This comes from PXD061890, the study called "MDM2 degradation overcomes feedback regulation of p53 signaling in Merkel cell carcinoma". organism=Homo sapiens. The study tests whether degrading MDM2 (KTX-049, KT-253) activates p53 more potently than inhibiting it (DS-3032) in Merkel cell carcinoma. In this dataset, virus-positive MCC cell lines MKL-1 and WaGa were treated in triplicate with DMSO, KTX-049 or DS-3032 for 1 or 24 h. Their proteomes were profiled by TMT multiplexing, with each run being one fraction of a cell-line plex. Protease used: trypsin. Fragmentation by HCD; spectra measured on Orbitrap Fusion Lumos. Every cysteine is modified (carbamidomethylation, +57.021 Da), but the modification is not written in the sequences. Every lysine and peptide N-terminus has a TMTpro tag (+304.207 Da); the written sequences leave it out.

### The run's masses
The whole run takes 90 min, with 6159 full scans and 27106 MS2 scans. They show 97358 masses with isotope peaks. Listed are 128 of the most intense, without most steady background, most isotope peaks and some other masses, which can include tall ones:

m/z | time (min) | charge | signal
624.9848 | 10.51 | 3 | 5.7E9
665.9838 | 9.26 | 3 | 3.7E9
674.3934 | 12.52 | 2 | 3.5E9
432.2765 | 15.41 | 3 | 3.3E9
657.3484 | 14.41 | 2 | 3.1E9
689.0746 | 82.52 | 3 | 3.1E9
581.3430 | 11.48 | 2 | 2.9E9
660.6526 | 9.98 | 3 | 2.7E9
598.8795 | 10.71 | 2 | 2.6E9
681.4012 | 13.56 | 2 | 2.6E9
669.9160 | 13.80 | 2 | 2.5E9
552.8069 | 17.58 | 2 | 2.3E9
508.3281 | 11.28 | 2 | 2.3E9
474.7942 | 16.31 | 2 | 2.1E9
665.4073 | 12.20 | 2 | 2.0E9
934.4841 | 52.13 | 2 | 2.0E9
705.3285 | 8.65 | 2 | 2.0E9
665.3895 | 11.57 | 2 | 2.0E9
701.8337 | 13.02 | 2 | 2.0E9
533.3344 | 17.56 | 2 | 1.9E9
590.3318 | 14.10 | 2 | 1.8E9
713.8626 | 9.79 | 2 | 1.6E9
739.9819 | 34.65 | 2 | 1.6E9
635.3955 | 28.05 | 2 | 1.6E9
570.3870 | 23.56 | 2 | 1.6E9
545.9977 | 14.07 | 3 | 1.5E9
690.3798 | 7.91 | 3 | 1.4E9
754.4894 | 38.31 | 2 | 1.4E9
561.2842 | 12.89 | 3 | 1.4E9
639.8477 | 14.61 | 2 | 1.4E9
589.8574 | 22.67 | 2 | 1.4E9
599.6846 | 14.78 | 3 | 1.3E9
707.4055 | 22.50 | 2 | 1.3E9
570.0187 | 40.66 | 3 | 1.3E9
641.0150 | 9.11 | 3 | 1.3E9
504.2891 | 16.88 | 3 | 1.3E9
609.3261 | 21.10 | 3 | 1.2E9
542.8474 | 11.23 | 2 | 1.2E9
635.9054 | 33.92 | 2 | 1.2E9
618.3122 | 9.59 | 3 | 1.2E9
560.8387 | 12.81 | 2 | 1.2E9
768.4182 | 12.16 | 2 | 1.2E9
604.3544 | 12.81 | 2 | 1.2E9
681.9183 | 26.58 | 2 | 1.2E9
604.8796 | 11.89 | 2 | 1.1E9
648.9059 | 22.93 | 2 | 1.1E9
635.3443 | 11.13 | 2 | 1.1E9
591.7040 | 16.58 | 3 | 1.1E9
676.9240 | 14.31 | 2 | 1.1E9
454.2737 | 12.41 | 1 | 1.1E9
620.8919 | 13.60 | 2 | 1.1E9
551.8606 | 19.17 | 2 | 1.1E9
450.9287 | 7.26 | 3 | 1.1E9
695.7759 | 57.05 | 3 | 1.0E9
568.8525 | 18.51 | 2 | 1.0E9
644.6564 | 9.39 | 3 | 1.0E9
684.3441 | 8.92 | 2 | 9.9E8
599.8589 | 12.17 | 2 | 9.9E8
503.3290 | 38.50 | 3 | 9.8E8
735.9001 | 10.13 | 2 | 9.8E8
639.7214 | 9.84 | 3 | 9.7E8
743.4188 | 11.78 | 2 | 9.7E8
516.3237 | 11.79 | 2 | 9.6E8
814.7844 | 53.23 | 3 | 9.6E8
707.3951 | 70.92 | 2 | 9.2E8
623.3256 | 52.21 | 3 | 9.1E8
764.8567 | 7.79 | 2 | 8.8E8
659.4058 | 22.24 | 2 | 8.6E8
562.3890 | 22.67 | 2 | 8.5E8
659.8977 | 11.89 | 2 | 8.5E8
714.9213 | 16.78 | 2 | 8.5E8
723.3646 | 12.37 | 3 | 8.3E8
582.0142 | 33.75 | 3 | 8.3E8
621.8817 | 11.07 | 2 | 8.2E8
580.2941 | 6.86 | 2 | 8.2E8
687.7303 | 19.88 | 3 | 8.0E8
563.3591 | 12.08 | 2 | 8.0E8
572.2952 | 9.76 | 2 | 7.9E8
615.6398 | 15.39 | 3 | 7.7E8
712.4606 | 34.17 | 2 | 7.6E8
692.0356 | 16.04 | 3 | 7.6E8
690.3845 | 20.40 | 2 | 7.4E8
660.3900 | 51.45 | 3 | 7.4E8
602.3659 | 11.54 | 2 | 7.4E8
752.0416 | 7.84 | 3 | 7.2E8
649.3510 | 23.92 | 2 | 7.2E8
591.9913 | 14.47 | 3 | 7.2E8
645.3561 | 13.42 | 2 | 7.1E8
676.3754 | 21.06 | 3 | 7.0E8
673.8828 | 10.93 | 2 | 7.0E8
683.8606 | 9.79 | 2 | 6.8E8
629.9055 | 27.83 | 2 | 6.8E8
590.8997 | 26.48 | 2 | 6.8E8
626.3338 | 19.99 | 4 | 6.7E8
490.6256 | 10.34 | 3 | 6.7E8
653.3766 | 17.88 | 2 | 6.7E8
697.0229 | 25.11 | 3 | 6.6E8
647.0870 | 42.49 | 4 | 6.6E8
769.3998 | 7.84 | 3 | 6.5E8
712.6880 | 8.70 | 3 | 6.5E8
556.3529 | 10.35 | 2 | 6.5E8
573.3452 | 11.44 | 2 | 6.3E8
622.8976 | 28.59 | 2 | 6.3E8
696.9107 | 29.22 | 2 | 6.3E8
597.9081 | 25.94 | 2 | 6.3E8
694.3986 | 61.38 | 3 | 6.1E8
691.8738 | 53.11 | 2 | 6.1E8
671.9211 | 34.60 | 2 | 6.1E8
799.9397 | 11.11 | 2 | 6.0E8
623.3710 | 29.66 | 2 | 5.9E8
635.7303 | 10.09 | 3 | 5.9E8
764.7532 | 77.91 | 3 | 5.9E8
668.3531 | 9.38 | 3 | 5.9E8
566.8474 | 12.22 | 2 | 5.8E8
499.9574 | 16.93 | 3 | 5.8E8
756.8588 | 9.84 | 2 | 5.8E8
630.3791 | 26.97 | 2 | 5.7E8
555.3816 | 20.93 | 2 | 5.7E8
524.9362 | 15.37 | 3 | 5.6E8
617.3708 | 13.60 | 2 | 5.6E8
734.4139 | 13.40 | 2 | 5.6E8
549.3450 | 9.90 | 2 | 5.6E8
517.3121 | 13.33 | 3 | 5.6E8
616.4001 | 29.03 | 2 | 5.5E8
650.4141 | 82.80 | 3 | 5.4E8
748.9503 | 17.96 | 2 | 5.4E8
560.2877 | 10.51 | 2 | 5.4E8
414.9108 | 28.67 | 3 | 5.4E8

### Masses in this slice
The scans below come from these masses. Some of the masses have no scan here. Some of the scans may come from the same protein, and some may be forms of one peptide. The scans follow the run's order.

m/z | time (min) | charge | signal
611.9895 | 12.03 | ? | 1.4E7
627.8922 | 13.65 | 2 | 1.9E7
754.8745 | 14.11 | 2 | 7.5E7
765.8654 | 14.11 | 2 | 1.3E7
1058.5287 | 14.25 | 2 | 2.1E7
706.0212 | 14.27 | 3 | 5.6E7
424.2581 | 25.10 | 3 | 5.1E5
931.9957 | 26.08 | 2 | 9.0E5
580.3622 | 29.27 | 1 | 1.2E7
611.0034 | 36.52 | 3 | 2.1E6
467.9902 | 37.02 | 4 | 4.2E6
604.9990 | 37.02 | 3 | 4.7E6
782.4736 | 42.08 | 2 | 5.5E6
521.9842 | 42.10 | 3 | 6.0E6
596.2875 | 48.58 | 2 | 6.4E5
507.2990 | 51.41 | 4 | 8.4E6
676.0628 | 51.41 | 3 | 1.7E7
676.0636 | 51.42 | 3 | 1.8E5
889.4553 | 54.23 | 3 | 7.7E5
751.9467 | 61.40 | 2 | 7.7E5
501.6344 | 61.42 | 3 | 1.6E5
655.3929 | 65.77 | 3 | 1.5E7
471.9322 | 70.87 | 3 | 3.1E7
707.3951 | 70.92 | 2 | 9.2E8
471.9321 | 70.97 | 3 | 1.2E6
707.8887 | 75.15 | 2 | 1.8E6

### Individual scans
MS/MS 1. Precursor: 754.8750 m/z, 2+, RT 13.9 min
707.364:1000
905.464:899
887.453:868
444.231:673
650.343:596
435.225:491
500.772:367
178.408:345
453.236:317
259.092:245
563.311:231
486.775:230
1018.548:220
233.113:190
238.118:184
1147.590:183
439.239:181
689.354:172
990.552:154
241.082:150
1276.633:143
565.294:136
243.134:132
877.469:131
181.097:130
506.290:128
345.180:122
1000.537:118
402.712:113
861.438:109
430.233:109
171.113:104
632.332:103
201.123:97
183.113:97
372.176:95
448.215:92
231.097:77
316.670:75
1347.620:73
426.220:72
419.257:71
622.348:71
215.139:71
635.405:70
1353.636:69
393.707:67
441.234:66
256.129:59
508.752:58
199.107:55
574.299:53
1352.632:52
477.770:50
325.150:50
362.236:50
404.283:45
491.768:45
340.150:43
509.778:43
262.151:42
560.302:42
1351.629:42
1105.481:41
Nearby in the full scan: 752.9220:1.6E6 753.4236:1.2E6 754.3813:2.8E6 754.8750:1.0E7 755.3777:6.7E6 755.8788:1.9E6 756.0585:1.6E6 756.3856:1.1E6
Fragment assignments: y2 +VD at 233.11 | b1 +G at 362.24 | b2 +G at 419.26 | b3 +S at 506.29 | b4 +G at 563.31 | b5 +S at 650.34 | b6 +G at 707.36 | b8 +PT at 905.46 | b9 +I at 1018.55 | b10 +E at 1147.59 | b11 +E at 1276.63 | b5-H2O at 632.33 | b6-H2O at 689.35 | b8-H2O at 887.45 | b9-H2O at 1000.54 | a5 at 622.35 | a8 at 877.47 | a9 at 990.55 | int(PT-CO) at 171.11 | int(PT-H2O) at 181.10 | int(PT) at 199.11 | int(TI) at 215.14 | int(EE-CO) at 231.10 | int(GPT-H2O) at 238.12 | int(EE-H2O) at 241.08 | int(IE) at 243.13 | int(GPT) at 256.13 | int(EE) at 259.09 | int(IEE) at 372.18 | int(PTIE) at 441.23
Interpretation: GGSGSGPTIEEVD (confidence 99%)

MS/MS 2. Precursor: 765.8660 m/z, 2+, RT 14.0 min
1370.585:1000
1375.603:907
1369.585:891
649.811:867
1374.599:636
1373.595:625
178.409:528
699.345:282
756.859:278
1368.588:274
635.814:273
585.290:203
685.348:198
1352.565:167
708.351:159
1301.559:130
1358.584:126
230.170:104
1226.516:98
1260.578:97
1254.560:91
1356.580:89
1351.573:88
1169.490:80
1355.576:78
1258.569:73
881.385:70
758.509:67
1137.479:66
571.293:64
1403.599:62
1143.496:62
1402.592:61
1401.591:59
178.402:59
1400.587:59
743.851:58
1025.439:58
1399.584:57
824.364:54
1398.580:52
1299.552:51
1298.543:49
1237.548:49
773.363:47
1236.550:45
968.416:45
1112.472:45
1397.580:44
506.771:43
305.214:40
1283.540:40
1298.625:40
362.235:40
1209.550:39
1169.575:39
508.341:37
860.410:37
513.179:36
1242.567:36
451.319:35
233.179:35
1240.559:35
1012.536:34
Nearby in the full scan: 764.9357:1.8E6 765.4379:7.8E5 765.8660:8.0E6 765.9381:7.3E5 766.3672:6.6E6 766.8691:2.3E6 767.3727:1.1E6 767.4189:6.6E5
Fragment assignments: y4 at 513.18 | y7 +PTI at 824.36 | y8 +G at 881.39 | y9 +S at 968.42 | y10 +G at 1025.44 | y11 +S at 1112.47 | y12 +G at 1169.49 | b1 +G at 362.24 | b11 at 1298.63 | parent-H2O++ at 756.86 | cleaved tag at 305.21
Interpretation: GGSGSGPTIEEVD with a sodium ion in place of a proton (+21.982 Da) (unlocalised) (confidence 35%); else none of these (confidence 65%)

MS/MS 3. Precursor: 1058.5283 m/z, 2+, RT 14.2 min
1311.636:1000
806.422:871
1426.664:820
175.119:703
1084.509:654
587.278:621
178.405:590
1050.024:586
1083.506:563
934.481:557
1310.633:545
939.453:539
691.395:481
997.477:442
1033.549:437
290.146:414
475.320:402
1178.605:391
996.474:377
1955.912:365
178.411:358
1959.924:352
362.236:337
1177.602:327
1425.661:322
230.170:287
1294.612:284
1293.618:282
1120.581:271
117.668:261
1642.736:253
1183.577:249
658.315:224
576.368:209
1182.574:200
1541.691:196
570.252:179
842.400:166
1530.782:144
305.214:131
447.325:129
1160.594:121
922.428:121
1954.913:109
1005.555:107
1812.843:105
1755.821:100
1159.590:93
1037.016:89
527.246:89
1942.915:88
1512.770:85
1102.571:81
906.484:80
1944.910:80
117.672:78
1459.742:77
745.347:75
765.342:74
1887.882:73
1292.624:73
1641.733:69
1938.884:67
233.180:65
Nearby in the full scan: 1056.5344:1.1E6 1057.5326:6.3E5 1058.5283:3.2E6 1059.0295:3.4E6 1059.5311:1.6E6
Fragment assignments: y1 +R at 175.12 | y2 +D at 290.15 | y5 +PAE at 587.28 | y6 +A at 658.32 | y7 +S at 745.35 | y8 +P at 842.40 | y9 +P at 939.45 | y10 +G at 996.47 | y11 +S at 1083.51 | y12 +V at 1182.57 | y13 +Q at 1310.63 | y14 +D at 1425.66 | y16 +TD at 1641.73 | b1 +G at 362.24 | b2 +L at 475.32 | b3 +T at 576.37 | b4 +D at 691.40 | b5 +D at 806.42 | b6 +Q at 934.48 | b7 +V at 1033.55 | b8 +S at 1120.58 | b9 +G at 1177.60 | y5-NH3 at 570.25 | y9-NH3 at 922.43 | y13-H2O at 1292.62 | y13-NH3 at 1293.62 | b8-H2O at 1102.57 | b9-H2O at 1159.59 | a2 at 447.33 | a6 at 906.48 | a7 at 1005.56 | parent-NH3++ at 1050.02 | cleaved tag at 305.21 | y10 isotope at 997.48 | y11 isotope at 1084.51 | b9-H2O isotope at 1160.59 | b9 isotope at 1178.61 | y12 isotope at 1183.58 | y13-NH3 isotope at 1294.61
Interpretation: GLTDDQVSGPPSAPAEDR (confidence 99%)

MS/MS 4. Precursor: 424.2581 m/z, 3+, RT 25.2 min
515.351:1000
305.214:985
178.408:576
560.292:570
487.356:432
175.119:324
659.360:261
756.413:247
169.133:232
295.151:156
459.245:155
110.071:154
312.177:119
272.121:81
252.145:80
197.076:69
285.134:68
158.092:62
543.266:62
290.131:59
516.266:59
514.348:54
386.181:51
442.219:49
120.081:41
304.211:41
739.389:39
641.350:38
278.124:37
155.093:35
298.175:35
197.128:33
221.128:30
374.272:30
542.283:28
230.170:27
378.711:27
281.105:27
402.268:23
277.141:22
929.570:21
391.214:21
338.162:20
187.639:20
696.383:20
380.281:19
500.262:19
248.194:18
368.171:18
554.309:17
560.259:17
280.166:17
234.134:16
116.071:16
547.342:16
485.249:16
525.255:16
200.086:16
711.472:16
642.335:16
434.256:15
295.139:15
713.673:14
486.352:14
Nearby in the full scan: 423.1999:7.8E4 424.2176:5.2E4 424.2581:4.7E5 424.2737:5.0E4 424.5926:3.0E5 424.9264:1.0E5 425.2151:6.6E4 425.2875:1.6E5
Fragment assignments: y1 +R at 175.12 | y2 +H at 312.18 | y3 +F at 459.25 | y4 +T at 560.29 | y5 +V at 659.36 | y6 +P at 756.41 | y6++ at 378.71 | b1 +P at 402.27 | b2 +L at 515.35 | b4 +PV at 711.47 | y1-NH3 at 158.09 | y2-NH3 at 295.15 | y3-NH3 at 442.22 | y4-H2O at 542.28 | y4-NH3 at 543.27 | y5-H2O at 641.35 | y5-NH3 at 642.34 | y6-NH3 at 739.39 | a1 at 374.27 | a2 at 487.36 | int(PV-CO) at 169.13 | int(PV) at 197.13 | int(PVT-H2O) at 280.17 | int(FH) at 285.13 | int(PVT) at 298.18 | int(TFH-H2O) at 368.17 | int(TFH) at 386.18 | int(VTFH) at 485.25 | Imm-H at 110.07 | Imm-F at 120.08 | cleaved tag at 305.21
Interpretation: PLPVTFHR (confidence 99%)

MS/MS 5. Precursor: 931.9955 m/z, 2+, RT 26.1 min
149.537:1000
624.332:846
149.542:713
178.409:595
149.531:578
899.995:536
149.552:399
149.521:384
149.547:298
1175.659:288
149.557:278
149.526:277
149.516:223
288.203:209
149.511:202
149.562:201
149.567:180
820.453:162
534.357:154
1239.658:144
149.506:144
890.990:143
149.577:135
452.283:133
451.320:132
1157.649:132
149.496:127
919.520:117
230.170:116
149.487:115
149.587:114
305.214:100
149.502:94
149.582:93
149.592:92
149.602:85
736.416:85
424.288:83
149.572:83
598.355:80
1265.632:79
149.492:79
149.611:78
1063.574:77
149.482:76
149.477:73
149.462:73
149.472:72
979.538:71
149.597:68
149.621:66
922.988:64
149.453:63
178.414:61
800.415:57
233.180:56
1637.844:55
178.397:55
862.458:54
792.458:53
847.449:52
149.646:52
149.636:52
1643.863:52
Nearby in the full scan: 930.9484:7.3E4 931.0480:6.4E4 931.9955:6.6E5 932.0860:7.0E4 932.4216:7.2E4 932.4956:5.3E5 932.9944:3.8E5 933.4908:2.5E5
Fragment assignments: no ion series assigned
Interpretation: none found

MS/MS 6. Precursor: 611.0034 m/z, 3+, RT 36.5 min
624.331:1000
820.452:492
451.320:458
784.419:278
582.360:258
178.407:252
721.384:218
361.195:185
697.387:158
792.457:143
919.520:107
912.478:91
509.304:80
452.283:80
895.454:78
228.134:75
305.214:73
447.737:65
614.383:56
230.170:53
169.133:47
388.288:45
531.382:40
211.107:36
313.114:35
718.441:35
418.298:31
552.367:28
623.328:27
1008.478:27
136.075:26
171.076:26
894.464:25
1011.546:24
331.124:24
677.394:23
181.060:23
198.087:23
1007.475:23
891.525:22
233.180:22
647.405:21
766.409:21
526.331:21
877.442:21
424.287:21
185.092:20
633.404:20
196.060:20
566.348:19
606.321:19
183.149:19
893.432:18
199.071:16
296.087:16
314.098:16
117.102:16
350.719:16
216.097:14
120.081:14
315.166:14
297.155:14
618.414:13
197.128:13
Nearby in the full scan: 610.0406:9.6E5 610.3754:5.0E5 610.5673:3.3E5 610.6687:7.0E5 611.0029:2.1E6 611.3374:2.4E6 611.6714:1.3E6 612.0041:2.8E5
Fragment assignments: y1 +K at 451.32 | y2 +M at 582.36 | y3 +D at 697.39 | y4 +S at 784.42 | y5 +Q at 912.48 | y6 +V at 1011.55 | b1 +F at 452.28 | b2 +G at 509.30 | b3 +D at 624.33 | b4 +P at 721.38 | b5 +V at 820.45 | b6 +V at 919.52 | y4-H2O at 766.41 | y5-H2O at 894.46 | y5-NH3 at 895.45 | y5-H2O++ at 447.74 | b3-H2O at 606.32 | a1 at 424.29 | a5 at 792.46 | a6 at 891.53 | int(PV-CO) at 169.13 | int(PV) at 197.13 | int(QS-H2O) at 198.09 | int(QS) at 216.10 | int(VQ) at 228.13 | int(VQS-H2O) at 297.16 | int(QSD-H2O) at 313.11 | int(VQS) at 315.17 | int(QSD) at 331.12 | Imm-F at 120.08 | cleaved tag at 305.21
Interpretation: FGDPVVQSDMK (confidence 99%)

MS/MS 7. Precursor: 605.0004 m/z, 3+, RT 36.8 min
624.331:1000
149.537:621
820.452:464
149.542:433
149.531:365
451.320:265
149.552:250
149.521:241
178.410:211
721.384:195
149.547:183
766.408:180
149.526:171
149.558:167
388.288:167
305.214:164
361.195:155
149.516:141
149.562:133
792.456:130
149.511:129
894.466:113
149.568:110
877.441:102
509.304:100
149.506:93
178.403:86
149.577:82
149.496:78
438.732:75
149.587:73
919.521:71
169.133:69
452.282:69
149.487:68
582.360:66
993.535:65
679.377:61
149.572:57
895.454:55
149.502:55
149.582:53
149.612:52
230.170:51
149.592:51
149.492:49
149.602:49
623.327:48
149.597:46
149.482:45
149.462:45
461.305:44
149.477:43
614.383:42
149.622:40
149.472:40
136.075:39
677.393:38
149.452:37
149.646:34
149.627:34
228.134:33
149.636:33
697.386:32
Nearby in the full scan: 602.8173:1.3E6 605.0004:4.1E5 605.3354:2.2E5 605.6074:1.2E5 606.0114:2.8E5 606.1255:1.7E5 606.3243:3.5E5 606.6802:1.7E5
Relative to scan 6, this peptide measures about 18.01 Da lighter. Recurring here: that scan's b2, b3, b4, b5, b6, y1, y2 and y3. Shifted by that mass: scan 6's y4 to 766.41, y5 to 894.47, y6 to 993.54.
Fragment assignments: y1 +K at 451.32 | y2 +M at 582.36 | y3 +D at 697.39 | y4 +S(-h2o) at 766.41 | y5 +Q at 894.47 | y6 +V at 993.54 | b1 +F at 452.28 | b2 +G at 509.30 | b3 +D at 624.33 | b4 +P at 721.38 | b5 +V at 820.45 | b6 +V at 919.52 | y3-H2O at 679.38 | y5-NH3 at 877.44 | y5-H2O++ at 438.73 | a5 at 792.46 | cleaved tag at 305.21
Interpretation: FGDPVVQS(-h2o)DMK (confidence 50%); else FGDPVVQSD(-h2o)MK (confidence 35%)
The fragments leave the site open.

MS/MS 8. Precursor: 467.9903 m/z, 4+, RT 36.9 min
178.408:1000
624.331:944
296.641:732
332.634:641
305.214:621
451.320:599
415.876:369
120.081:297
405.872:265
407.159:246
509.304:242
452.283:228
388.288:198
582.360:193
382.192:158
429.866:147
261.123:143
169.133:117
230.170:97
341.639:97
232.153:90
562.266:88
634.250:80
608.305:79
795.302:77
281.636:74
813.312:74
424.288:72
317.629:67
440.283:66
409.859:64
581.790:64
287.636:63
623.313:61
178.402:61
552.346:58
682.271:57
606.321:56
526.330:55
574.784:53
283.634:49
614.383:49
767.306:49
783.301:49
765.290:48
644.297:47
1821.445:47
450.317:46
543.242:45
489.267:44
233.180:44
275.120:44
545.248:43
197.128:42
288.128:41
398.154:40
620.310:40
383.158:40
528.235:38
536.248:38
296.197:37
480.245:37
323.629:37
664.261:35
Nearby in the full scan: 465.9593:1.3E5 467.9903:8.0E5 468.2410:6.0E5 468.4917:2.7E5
Relative to scan 6, the neutral mass is about 37.94 Da heavier. Shared peaks include scan 6's b1, b2, b3, y1 and y2.
Fragment assignments: y1 +K at 451.32 | y2 +M at 582.36 | y7++ at 574.78 | y8++ +P at 623.31 | b1 +F at 452.28 | b2 +G at 509.30 | b3 +D at 624.33 | b3-H2O at 606.32 | a1 at 424.29 | int(PVV) at 296.20 | int(PVVQSD(ca)) at 664.26 | Imm-F at 120.08 | cleaved tag at 305.21
Interpretation: FGDPVVQSDMK with a calcium ion in place of two protons (+37.947 Da); the site is not settled (confidence 90%)

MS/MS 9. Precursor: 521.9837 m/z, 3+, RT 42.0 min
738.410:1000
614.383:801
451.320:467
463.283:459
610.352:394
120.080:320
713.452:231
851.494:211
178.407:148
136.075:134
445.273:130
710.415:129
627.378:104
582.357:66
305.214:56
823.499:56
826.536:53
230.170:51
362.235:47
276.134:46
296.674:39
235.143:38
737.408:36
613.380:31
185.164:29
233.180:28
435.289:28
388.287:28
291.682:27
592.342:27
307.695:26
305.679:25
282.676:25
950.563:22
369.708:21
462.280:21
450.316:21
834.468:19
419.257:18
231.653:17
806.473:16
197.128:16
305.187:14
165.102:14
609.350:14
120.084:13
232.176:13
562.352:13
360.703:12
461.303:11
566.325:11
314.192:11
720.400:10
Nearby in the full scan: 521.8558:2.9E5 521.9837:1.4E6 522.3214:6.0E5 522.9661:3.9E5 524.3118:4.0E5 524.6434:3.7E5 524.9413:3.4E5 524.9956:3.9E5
Fragment assignments: y1 +K at 451.32 | y2 +Y at 614.38 | y2++ at 307.70 | y3 +V at 713.45 | y4 +I at 826.54 | b1 +G at 362.24 | b2 +T at 463.28 | b3 +F at 610.35 | b4 +Q at 738.41 | b5 +I at 851.49 | b6 +V at 950.56 | b2-H2O at 445.27 | b3-H2O at 592.34 | b4-H2O at 720.40 | b5-NH3 at 834.47 | a2 at 435.29 | a3 at 582.36 | a4 at 710.42 | a5 at 823.50 | int(FQ) at 276.13 | Imm-F at 120.08 | Imm-Y at 136.08 | cleaved tag at 305.21
Interpretation: GTFQIVYK (confidence 99%)

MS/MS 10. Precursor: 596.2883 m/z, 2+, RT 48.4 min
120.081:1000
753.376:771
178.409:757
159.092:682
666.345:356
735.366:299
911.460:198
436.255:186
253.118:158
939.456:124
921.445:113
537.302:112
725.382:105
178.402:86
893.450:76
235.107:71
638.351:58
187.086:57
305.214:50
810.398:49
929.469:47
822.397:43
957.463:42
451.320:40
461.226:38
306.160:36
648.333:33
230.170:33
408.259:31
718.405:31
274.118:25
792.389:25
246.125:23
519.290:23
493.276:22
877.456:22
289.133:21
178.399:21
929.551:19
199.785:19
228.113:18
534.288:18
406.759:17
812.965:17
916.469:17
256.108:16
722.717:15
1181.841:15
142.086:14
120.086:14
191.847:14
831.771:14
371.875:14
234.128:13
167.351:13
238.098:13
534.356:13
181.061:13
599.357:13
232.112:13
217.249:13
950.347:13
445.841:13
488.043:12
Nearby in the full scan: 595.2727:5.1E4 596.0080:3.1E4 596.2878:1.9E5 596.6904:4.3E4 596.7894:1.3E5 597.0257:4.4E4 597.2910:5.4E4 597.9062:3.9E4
Fragment assignments: y2 +FS at 253.12 | b1 +M at 436.26 | b2 +T at 537.30 | b3 +E at 666.35 | b4 +S at 753.38 | b5 +W at 939.46 | y2-H2O at 235.11 | b2-H2O at 519.29 | b3-H2O at 648.33 | b4-H2O at 735.37 | b5-H2O at 921.45 | a1 at 408.26 | a3 at 638.35 | a4 at 725.38 | a5 at 911.46 | int(SW-CO) at 246.13 | int(SW-H2O) at 256.11 | int(SW) at 274.12 | Imm-F at 120.08 | Imm-W at 159.09 | cleaved tag at 305.21
Interpretation: MTESWFS (confidence 95%)

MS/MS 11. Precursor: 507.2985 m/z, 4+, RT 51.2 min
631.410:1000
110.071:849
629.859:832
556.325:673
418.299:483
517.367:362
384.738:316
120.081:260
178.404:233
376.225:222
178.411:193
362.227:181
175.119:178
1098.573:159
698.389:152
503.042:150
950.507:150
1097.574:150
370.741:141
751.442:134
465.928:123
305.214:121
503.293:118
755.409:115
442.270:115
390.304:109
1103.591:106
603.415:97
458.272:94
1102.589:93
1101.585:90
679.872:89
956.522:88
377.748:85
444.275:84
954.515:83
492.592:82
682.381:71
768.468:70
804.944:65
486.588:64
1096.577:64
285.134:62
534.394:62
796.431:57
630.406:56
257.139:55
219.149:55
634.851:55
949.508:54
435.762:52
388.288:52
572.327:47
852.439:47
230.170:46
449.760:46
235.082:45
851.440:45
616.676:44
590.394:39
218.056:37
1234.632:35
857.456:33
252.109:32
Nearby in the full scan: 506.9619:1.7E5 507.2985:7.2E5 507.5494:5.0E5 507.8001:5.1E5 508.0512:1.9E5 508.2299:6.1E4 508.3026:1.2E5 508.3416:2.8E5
Fragment assignments: y1 +R at 175.12 | y3++ +FK at 377.75 | y4++ +E at 442.27 | y6++ +VE at 556.33 | y7++ +F at 629.86 | y8++ +H at 698.39 | y8+++ at 465.93 | y9++ +N at 755.41 | y10++ +V at 804.94 | b1 +L at 418.30 | b2 +V at 517.37 | b3 +N at 631.41 | b4 +H at 768.47 | b4++ at 384.74 | b5++ +F at 458.27 | b7++ +VE at 572.33 | y2-NH3 at 590.39 | y10-NH3++ at 796.43 | b4-NH3 at 751.44 | b4-NH3++ at 376.23 | b5-NH3++ at 449.76 | a1 at 390.30 | a3 at 603.42 | parent-NH3++++ at 503.04 | int(NH) at 252.11 | int(HF-CO) at 257.14 | int(HF) at 285.13 | Imm-H at 110.07 | Imm-F at 120.08 | cleaved tag at 305.21 | parent-NH3++++ isotope at 503.29
Interpretation: LVNHFVEEFKR (confidence 99%)

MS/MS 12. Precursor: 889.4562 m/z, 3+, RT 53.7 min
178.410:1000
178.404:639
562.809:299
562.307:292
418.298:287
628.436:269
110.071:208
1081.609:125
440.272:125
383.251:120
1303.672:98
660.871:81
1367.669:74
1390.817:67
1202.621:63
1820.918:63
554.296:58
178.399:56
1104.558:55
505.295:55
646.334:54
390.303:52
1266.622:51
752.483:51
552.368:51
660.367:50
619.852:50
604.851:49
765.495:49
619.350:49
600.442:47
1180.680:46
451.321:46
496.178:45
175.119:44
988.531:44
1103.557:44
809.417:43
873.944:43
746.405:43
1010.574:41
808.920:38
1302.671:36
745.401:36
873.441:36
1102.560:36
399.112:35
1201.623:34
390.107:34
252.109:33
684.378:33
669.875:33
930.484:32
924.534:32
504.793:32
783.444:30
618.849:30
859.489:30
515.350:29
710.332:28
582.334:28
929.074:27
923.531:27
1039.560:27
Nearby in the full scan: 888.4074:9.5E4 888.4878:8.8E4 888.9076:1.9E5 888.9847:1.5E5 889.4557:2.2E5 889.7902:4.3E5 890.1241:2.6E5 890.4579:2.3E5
Fragment assignments: y1 +R at 175.12 | y5 at 710.33 | b1 +I at 418.30 | b2 +P at 515.35 | b3 +I at 628.44 | b4 +H at 765.50 | b4++ at 383.25 | b5++ +N at 440.27 | b6++ +E at 504.79 | b7++ +D at 562.31 | b8++ +I at 618.85 | y5-CH4SO at 646.33 | y6-CH4SO at 745.40 | y9-CH4SO at 1102.56 | b9-H2O++ at 660.37 | a1 at 390.30 | a3 at 600.44 | int(HNED) at 496.18 | Imm-H at 110.07 | b7++ isotope at 562.81 | b9-H2O++ isotope at 660.87 | y9-CH4SO isotope at 1103.56 | y9-CH4SO 2nd isotope at 1104.56
Interpretation: IPIHNEDITYDELVLM(ox)M(ox)QR (confidence 99%)

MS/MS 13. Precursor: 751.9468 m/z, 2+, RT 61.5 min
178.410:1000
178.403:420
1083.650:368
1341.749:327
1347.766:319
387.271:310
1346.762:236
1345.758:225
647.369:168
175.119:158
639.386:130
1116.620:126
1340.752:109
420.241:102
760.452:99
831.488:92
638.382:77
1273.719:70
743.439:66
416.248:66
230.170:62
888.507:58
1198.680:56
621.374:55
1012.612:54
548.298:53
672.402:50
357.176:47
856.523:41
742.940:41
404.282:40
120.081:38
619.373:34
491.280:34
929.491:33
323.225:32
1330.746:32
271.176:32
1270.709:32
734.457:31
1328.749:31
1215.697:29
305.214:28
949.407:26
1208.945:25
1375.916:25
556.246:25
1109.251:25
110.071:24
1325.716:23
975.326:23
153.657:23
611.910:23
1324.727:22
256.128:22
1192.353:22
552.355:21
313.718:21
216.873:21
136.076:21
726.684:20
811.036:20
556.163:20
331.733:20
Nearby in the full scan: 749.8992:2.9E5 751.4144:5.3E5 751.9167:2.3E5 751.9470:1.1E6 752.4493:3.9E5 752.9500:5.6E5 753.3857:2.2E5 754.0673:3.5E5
Fragment assignments: y1 +R at 175.12 | y3 +VL at 387.27 | y6 +GLN(deam) at 672.40 | y7 +A at 743.44 | y8 +I at 856.52 | y10 +GV at 1012.61 | y11 +A at 1083.65 | b1 +D at 420.24 | b2 +A at 491.28 | b3 +G at 548.30 | b4 +V at 647.37 | b5 +I at 760.45 | b6 +A at 831.49 | b7 +G at 888.51 | b9 +LN(deam) at 1116.62 | b10 +V at 1215.70 | y2-NH3 at 271.18 | a4 at 619.37 | parent-H2O++ at 742.94 | int(AGLN(deam)) at 357.18 | cleaved tag at 305.21
Interpretation: DAGVIAGLN(deam)VLR (confidence 99%)

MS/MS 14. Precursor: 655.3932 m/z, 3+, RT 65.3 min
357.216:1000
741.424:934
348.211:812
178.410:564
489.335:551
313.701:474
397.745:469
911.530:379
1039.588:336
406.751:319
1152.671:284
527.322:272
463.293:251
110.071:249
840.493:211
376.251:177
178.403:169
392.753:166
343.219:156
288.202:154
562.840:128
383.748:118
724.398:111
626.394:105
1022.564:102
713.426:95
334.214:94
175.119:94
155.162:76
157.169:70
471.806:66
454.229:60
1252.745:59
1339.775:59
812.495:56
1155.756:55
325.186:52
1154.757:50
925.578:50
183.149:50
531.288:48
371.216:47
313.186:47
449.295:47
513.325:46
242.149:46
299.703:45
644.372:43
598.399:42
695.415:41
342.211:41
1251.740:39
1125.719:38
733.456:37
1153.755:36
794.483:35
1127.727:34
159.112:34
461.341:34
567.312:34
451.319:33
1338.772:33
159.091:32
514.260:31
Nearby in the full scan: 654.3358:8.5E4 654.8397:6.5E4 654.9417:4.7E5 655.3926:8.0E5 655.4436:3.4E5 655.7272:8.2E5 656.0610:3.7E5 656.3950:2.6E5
Fragment assignments: y1 +R at 175.12 | y2 +L at 288.20 | y4 +NE at 531.29 | y5 +L at 644.37 | y6 +P at 741.42 | y6++ at 371.22 | y7 +V at 840.49 | y8 +A at 911.53 | y9 +Q at 1039.59 | y10 +L at 1152.67 | y11 +V at 1251.74 | y12 +S at 1338.77 | b1 +A at 376.25 | b2 +L at 489.34 | b3 +H at 626.39 | b3++ at 313.70 | b4 +S at 713.43 | b4++ at 357.22 | b5 +V at 812.50 | b5++ at 406.75 | b6 +L at 925.58 | b6++ at 463.29 | b7++ +Q at 527.32 | b8++ +A at 562.84 | y4-NH3 at 514.26 | y6-NH3 at 724.40 | y9-NH3 at 1022.56 | b4-H2O at 695.42 | b4-H2O++ at 348.21 | b5-H2O at 794.48 | b5-H2O++ at 397.75 | a2 at 461.34 | a3 at 598.40 | int(LQ) at 242.15 | int(LQA) at 313.19 | int(PLN) at 325.19 | int(PLNE) at 454.23 | int(PLNEL) at 567.31 | Imm-H at 110.07 | y11 isotope at 1252.75
Interpretation: ALHSVLQAVPLNELR (confidence 99%)

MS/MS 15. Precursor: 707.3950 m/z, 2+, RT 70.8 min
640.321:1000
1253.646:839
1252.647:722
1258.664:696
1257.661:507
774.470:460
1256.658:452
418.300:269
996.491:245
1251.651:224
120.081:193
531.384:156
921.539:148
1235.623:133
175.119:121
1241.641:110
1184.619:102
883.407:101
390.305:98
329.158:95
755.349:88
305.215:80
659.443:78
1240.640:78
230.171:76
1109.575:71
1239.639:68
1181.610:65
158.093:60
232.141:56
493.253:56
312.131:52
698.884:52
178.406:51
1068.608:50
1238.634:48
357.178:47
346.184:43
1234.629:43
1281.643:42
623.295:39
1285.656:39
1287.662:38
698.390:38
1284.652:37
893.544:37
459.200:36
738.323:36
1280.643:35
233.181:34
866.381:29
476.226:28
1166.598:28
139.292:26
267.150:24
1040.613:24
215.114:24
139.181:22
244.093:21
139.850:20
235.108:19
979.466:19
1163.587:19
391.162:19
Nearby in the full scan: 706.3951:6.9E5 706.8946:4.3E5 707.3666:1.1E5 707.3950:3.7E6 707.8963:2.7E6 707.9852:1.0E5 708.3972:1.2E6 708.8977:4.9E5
Fragment assignments: y1 +R at 175.12 | y2 +G at 232.14 | y3 +N at 346.18 | y4 +F at 493.25 | y5 +F at 640.32 | y6 +D at 755.35 | y7 +Q at 883.41 | y8 +L at 996.49 | b1 +L at 418.30 | b2 +L at 531.38 | b3 +Q at 659.44 | b4 +D at 774.47 | b5 +F at 921.54 | b6 +F at 1068.61 | y1-NH3 at 158.09 | y2-NH3 at 215.11 | y3-NH3 at 329.16 | y4-NH3 at 476.23 | y5-NH3 at 623.30 | y6-NH3 at 738.32 | y7-NH3 at 866.38 | y8-NH3 at 979.47 | a1 at 390.31 | a5 at 893.54 | a6 at 1040.61 | parent-H2O++ at 698.39 | parent-NH3++ at 698.88 | int(QD) at 244.09 | int(LQD) at 357.18 | int(QDF) at 391.16 | Imm-F at 120.08 | cleaved tag at 305.22
Interpretation: LLQDFFNGR (confidence 99%)

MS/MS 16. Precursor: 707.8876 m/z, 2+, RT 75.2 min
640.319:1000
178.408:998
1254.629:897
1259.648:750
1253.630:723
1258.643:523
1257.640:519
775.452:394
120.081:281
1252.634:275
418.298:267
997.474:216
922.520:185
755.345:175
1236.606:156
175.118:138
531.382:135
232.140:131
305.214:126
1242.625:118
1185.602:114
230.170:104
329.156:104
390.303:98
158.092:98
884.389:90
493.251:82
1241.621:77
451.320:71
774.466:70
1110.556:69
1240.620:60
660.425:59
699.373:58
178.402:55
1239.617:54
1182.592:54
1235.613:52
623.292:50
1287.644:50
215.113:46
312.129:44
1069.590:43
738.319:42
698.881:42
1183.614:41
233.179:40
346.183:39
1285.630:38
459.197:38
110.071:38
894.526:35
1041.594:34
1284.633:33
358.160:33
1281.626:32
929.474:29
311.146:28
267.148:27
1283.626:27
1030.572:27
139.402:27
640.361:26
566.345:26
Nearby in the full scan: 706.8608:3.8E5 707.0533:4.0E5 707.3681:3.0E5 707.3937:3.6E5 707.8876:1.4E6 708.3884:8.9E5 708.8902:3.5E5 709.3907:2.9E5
Relative to scan 15, the neutral mass is about 0.99 Da heavier. Recurring here: scan 15's b1, b2, y1, y2, y3, y4, y5 and y6. Shifted by that mass: that scan's b3 to 660.43, b4 to 775.45, b5 to 922.52, b6 to 1069.59, y7 to 884.39.
Fragment assignments: y1 +R at 175.12 | y2 +G at 232.14 | y3 +N at 346.18 | y4 +F at 493.25 | y5 +F at 640.32 | y6 +D at 755.35 | y7 +Q(deam) at 884.39 | y8 +L at 997.47 | b1 +L at 418.30 | b2 +L at 531.38 | b3 +Q(deam) at 660.43 | b4 +D at 775.45 | b5 +F at 922.52 | b6 +F at 1069.59 | y1-NH3 at 158.09 | y2-NH3 at 215.11 | y3-NH3 at 329.16 | y5-NH3 at 623.29 | y6-NH3 at 738.32 | a1 at 390.30 | a5 at 894.53 | a6 at 1041.59 | parent-H2O++ at 698.88 | parent-NH3++ at 699.37 | int(LQ(deam)D) at 358.16 | Imm-F at 120.08 | cleaved tag at 305.21
Interpretation: LLQ(deam)DFFNGR (confidence 99%)

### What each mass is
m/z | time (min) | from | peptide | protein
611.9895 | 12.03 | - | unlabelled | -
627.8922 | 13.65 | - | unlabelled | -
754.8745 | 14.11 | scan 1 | GGSGSGPTIEEVD | HSPA1A
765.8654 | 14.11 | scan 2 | GGSGSGPTIEEVD + a sodium ion in place of a proton (+21.982 Da) (site open) (only a guess) | HSPA1A, if the peptide is right
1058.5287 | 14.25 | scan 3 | GLTDDQVSGPPSAPAEDR | TFG
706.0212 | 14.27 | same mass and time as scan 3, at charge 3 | GLTDDQVSGPPSAPAEDR | TFG
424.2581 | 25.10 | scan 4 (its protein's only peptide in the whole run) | PLPVTFHR | CUTC (rests on one peptide)
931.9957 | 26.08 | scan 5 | unlabelled | -
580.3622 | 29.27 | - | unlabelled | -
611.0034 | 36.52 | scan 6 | FGDPVVQSDMK | HSPA1A
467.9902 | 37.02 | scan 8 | FGDPVVQSDMK with a calcium ion in place of two protons (+37.947 Da) (unlocalised) | HSPA1A
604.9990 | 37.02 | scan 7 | FGDPVVQS(-h2o)DMK (site uncertain) | HSPA1A
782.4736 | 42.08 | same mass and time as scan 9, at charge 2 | GTFQIVYK | THUMPD1
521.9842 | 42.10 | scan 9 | GTFQIVYK | THUMPD1
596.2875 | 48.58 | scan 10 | MTESWFS | PSMD5
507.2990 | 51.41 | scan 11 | LVNHFVEEFKR | HSPA1A
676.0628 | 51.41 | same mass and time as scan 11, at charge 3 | LVNHFVEEFKR | HSPA1A
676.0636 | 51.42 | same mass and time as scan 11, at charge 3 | LVNHFVEEFKR | HSPA1A
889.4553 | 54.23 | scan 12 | IPIHNEDITYDELVLM(ox)M(ox)QR | TFG
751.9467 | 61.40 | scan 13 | DAGVIAGLN(deam)VLR | HSPA1A (or a close relative)
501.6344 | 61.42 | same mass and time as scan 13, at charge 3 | DAGVIAGLN(deam)VLR | HSPA1A (or a close relative)
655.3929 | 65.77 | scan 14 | ALHSVLQAVPLNELR | PSMD5
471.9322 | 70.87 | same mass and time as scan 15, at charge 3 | LLQDFFNGR | HSPA1A
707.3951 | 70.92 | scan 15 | LLQDFFNGR | HSPA1A
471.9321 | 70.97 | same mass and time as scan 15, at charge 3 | LLQDFFNGR | HSPA1A
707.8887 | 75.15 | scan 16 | LLQ(deam)DFFNGR | HSPA1A

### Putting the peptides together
- Scans 1, 6, 7, 8, 11, 13, 15 and 16: 5 peptides of Heat shock 70 kDa protein 1A (HSPA1A, P0DMV8). These scans cover residues 78-88, 160-171, 237-247, 349-357 and 629-641 of its 641 residues. 1 of the peptides could also come from a close relative. Scan 2 may belong here too.
- Scans 3 and 12: 2 peptides of Protein TFG (TFG, Q92734). These scans cover residues 24-42 and 186-203 of its 400 residues.
- Scans 10 and 14: 2 peptides of 26S proteasome non-ATPase regulatory subunit 5 (PSMD5, Q16401). These scans cover residues 24-38 and 383-389 of its 504 residues.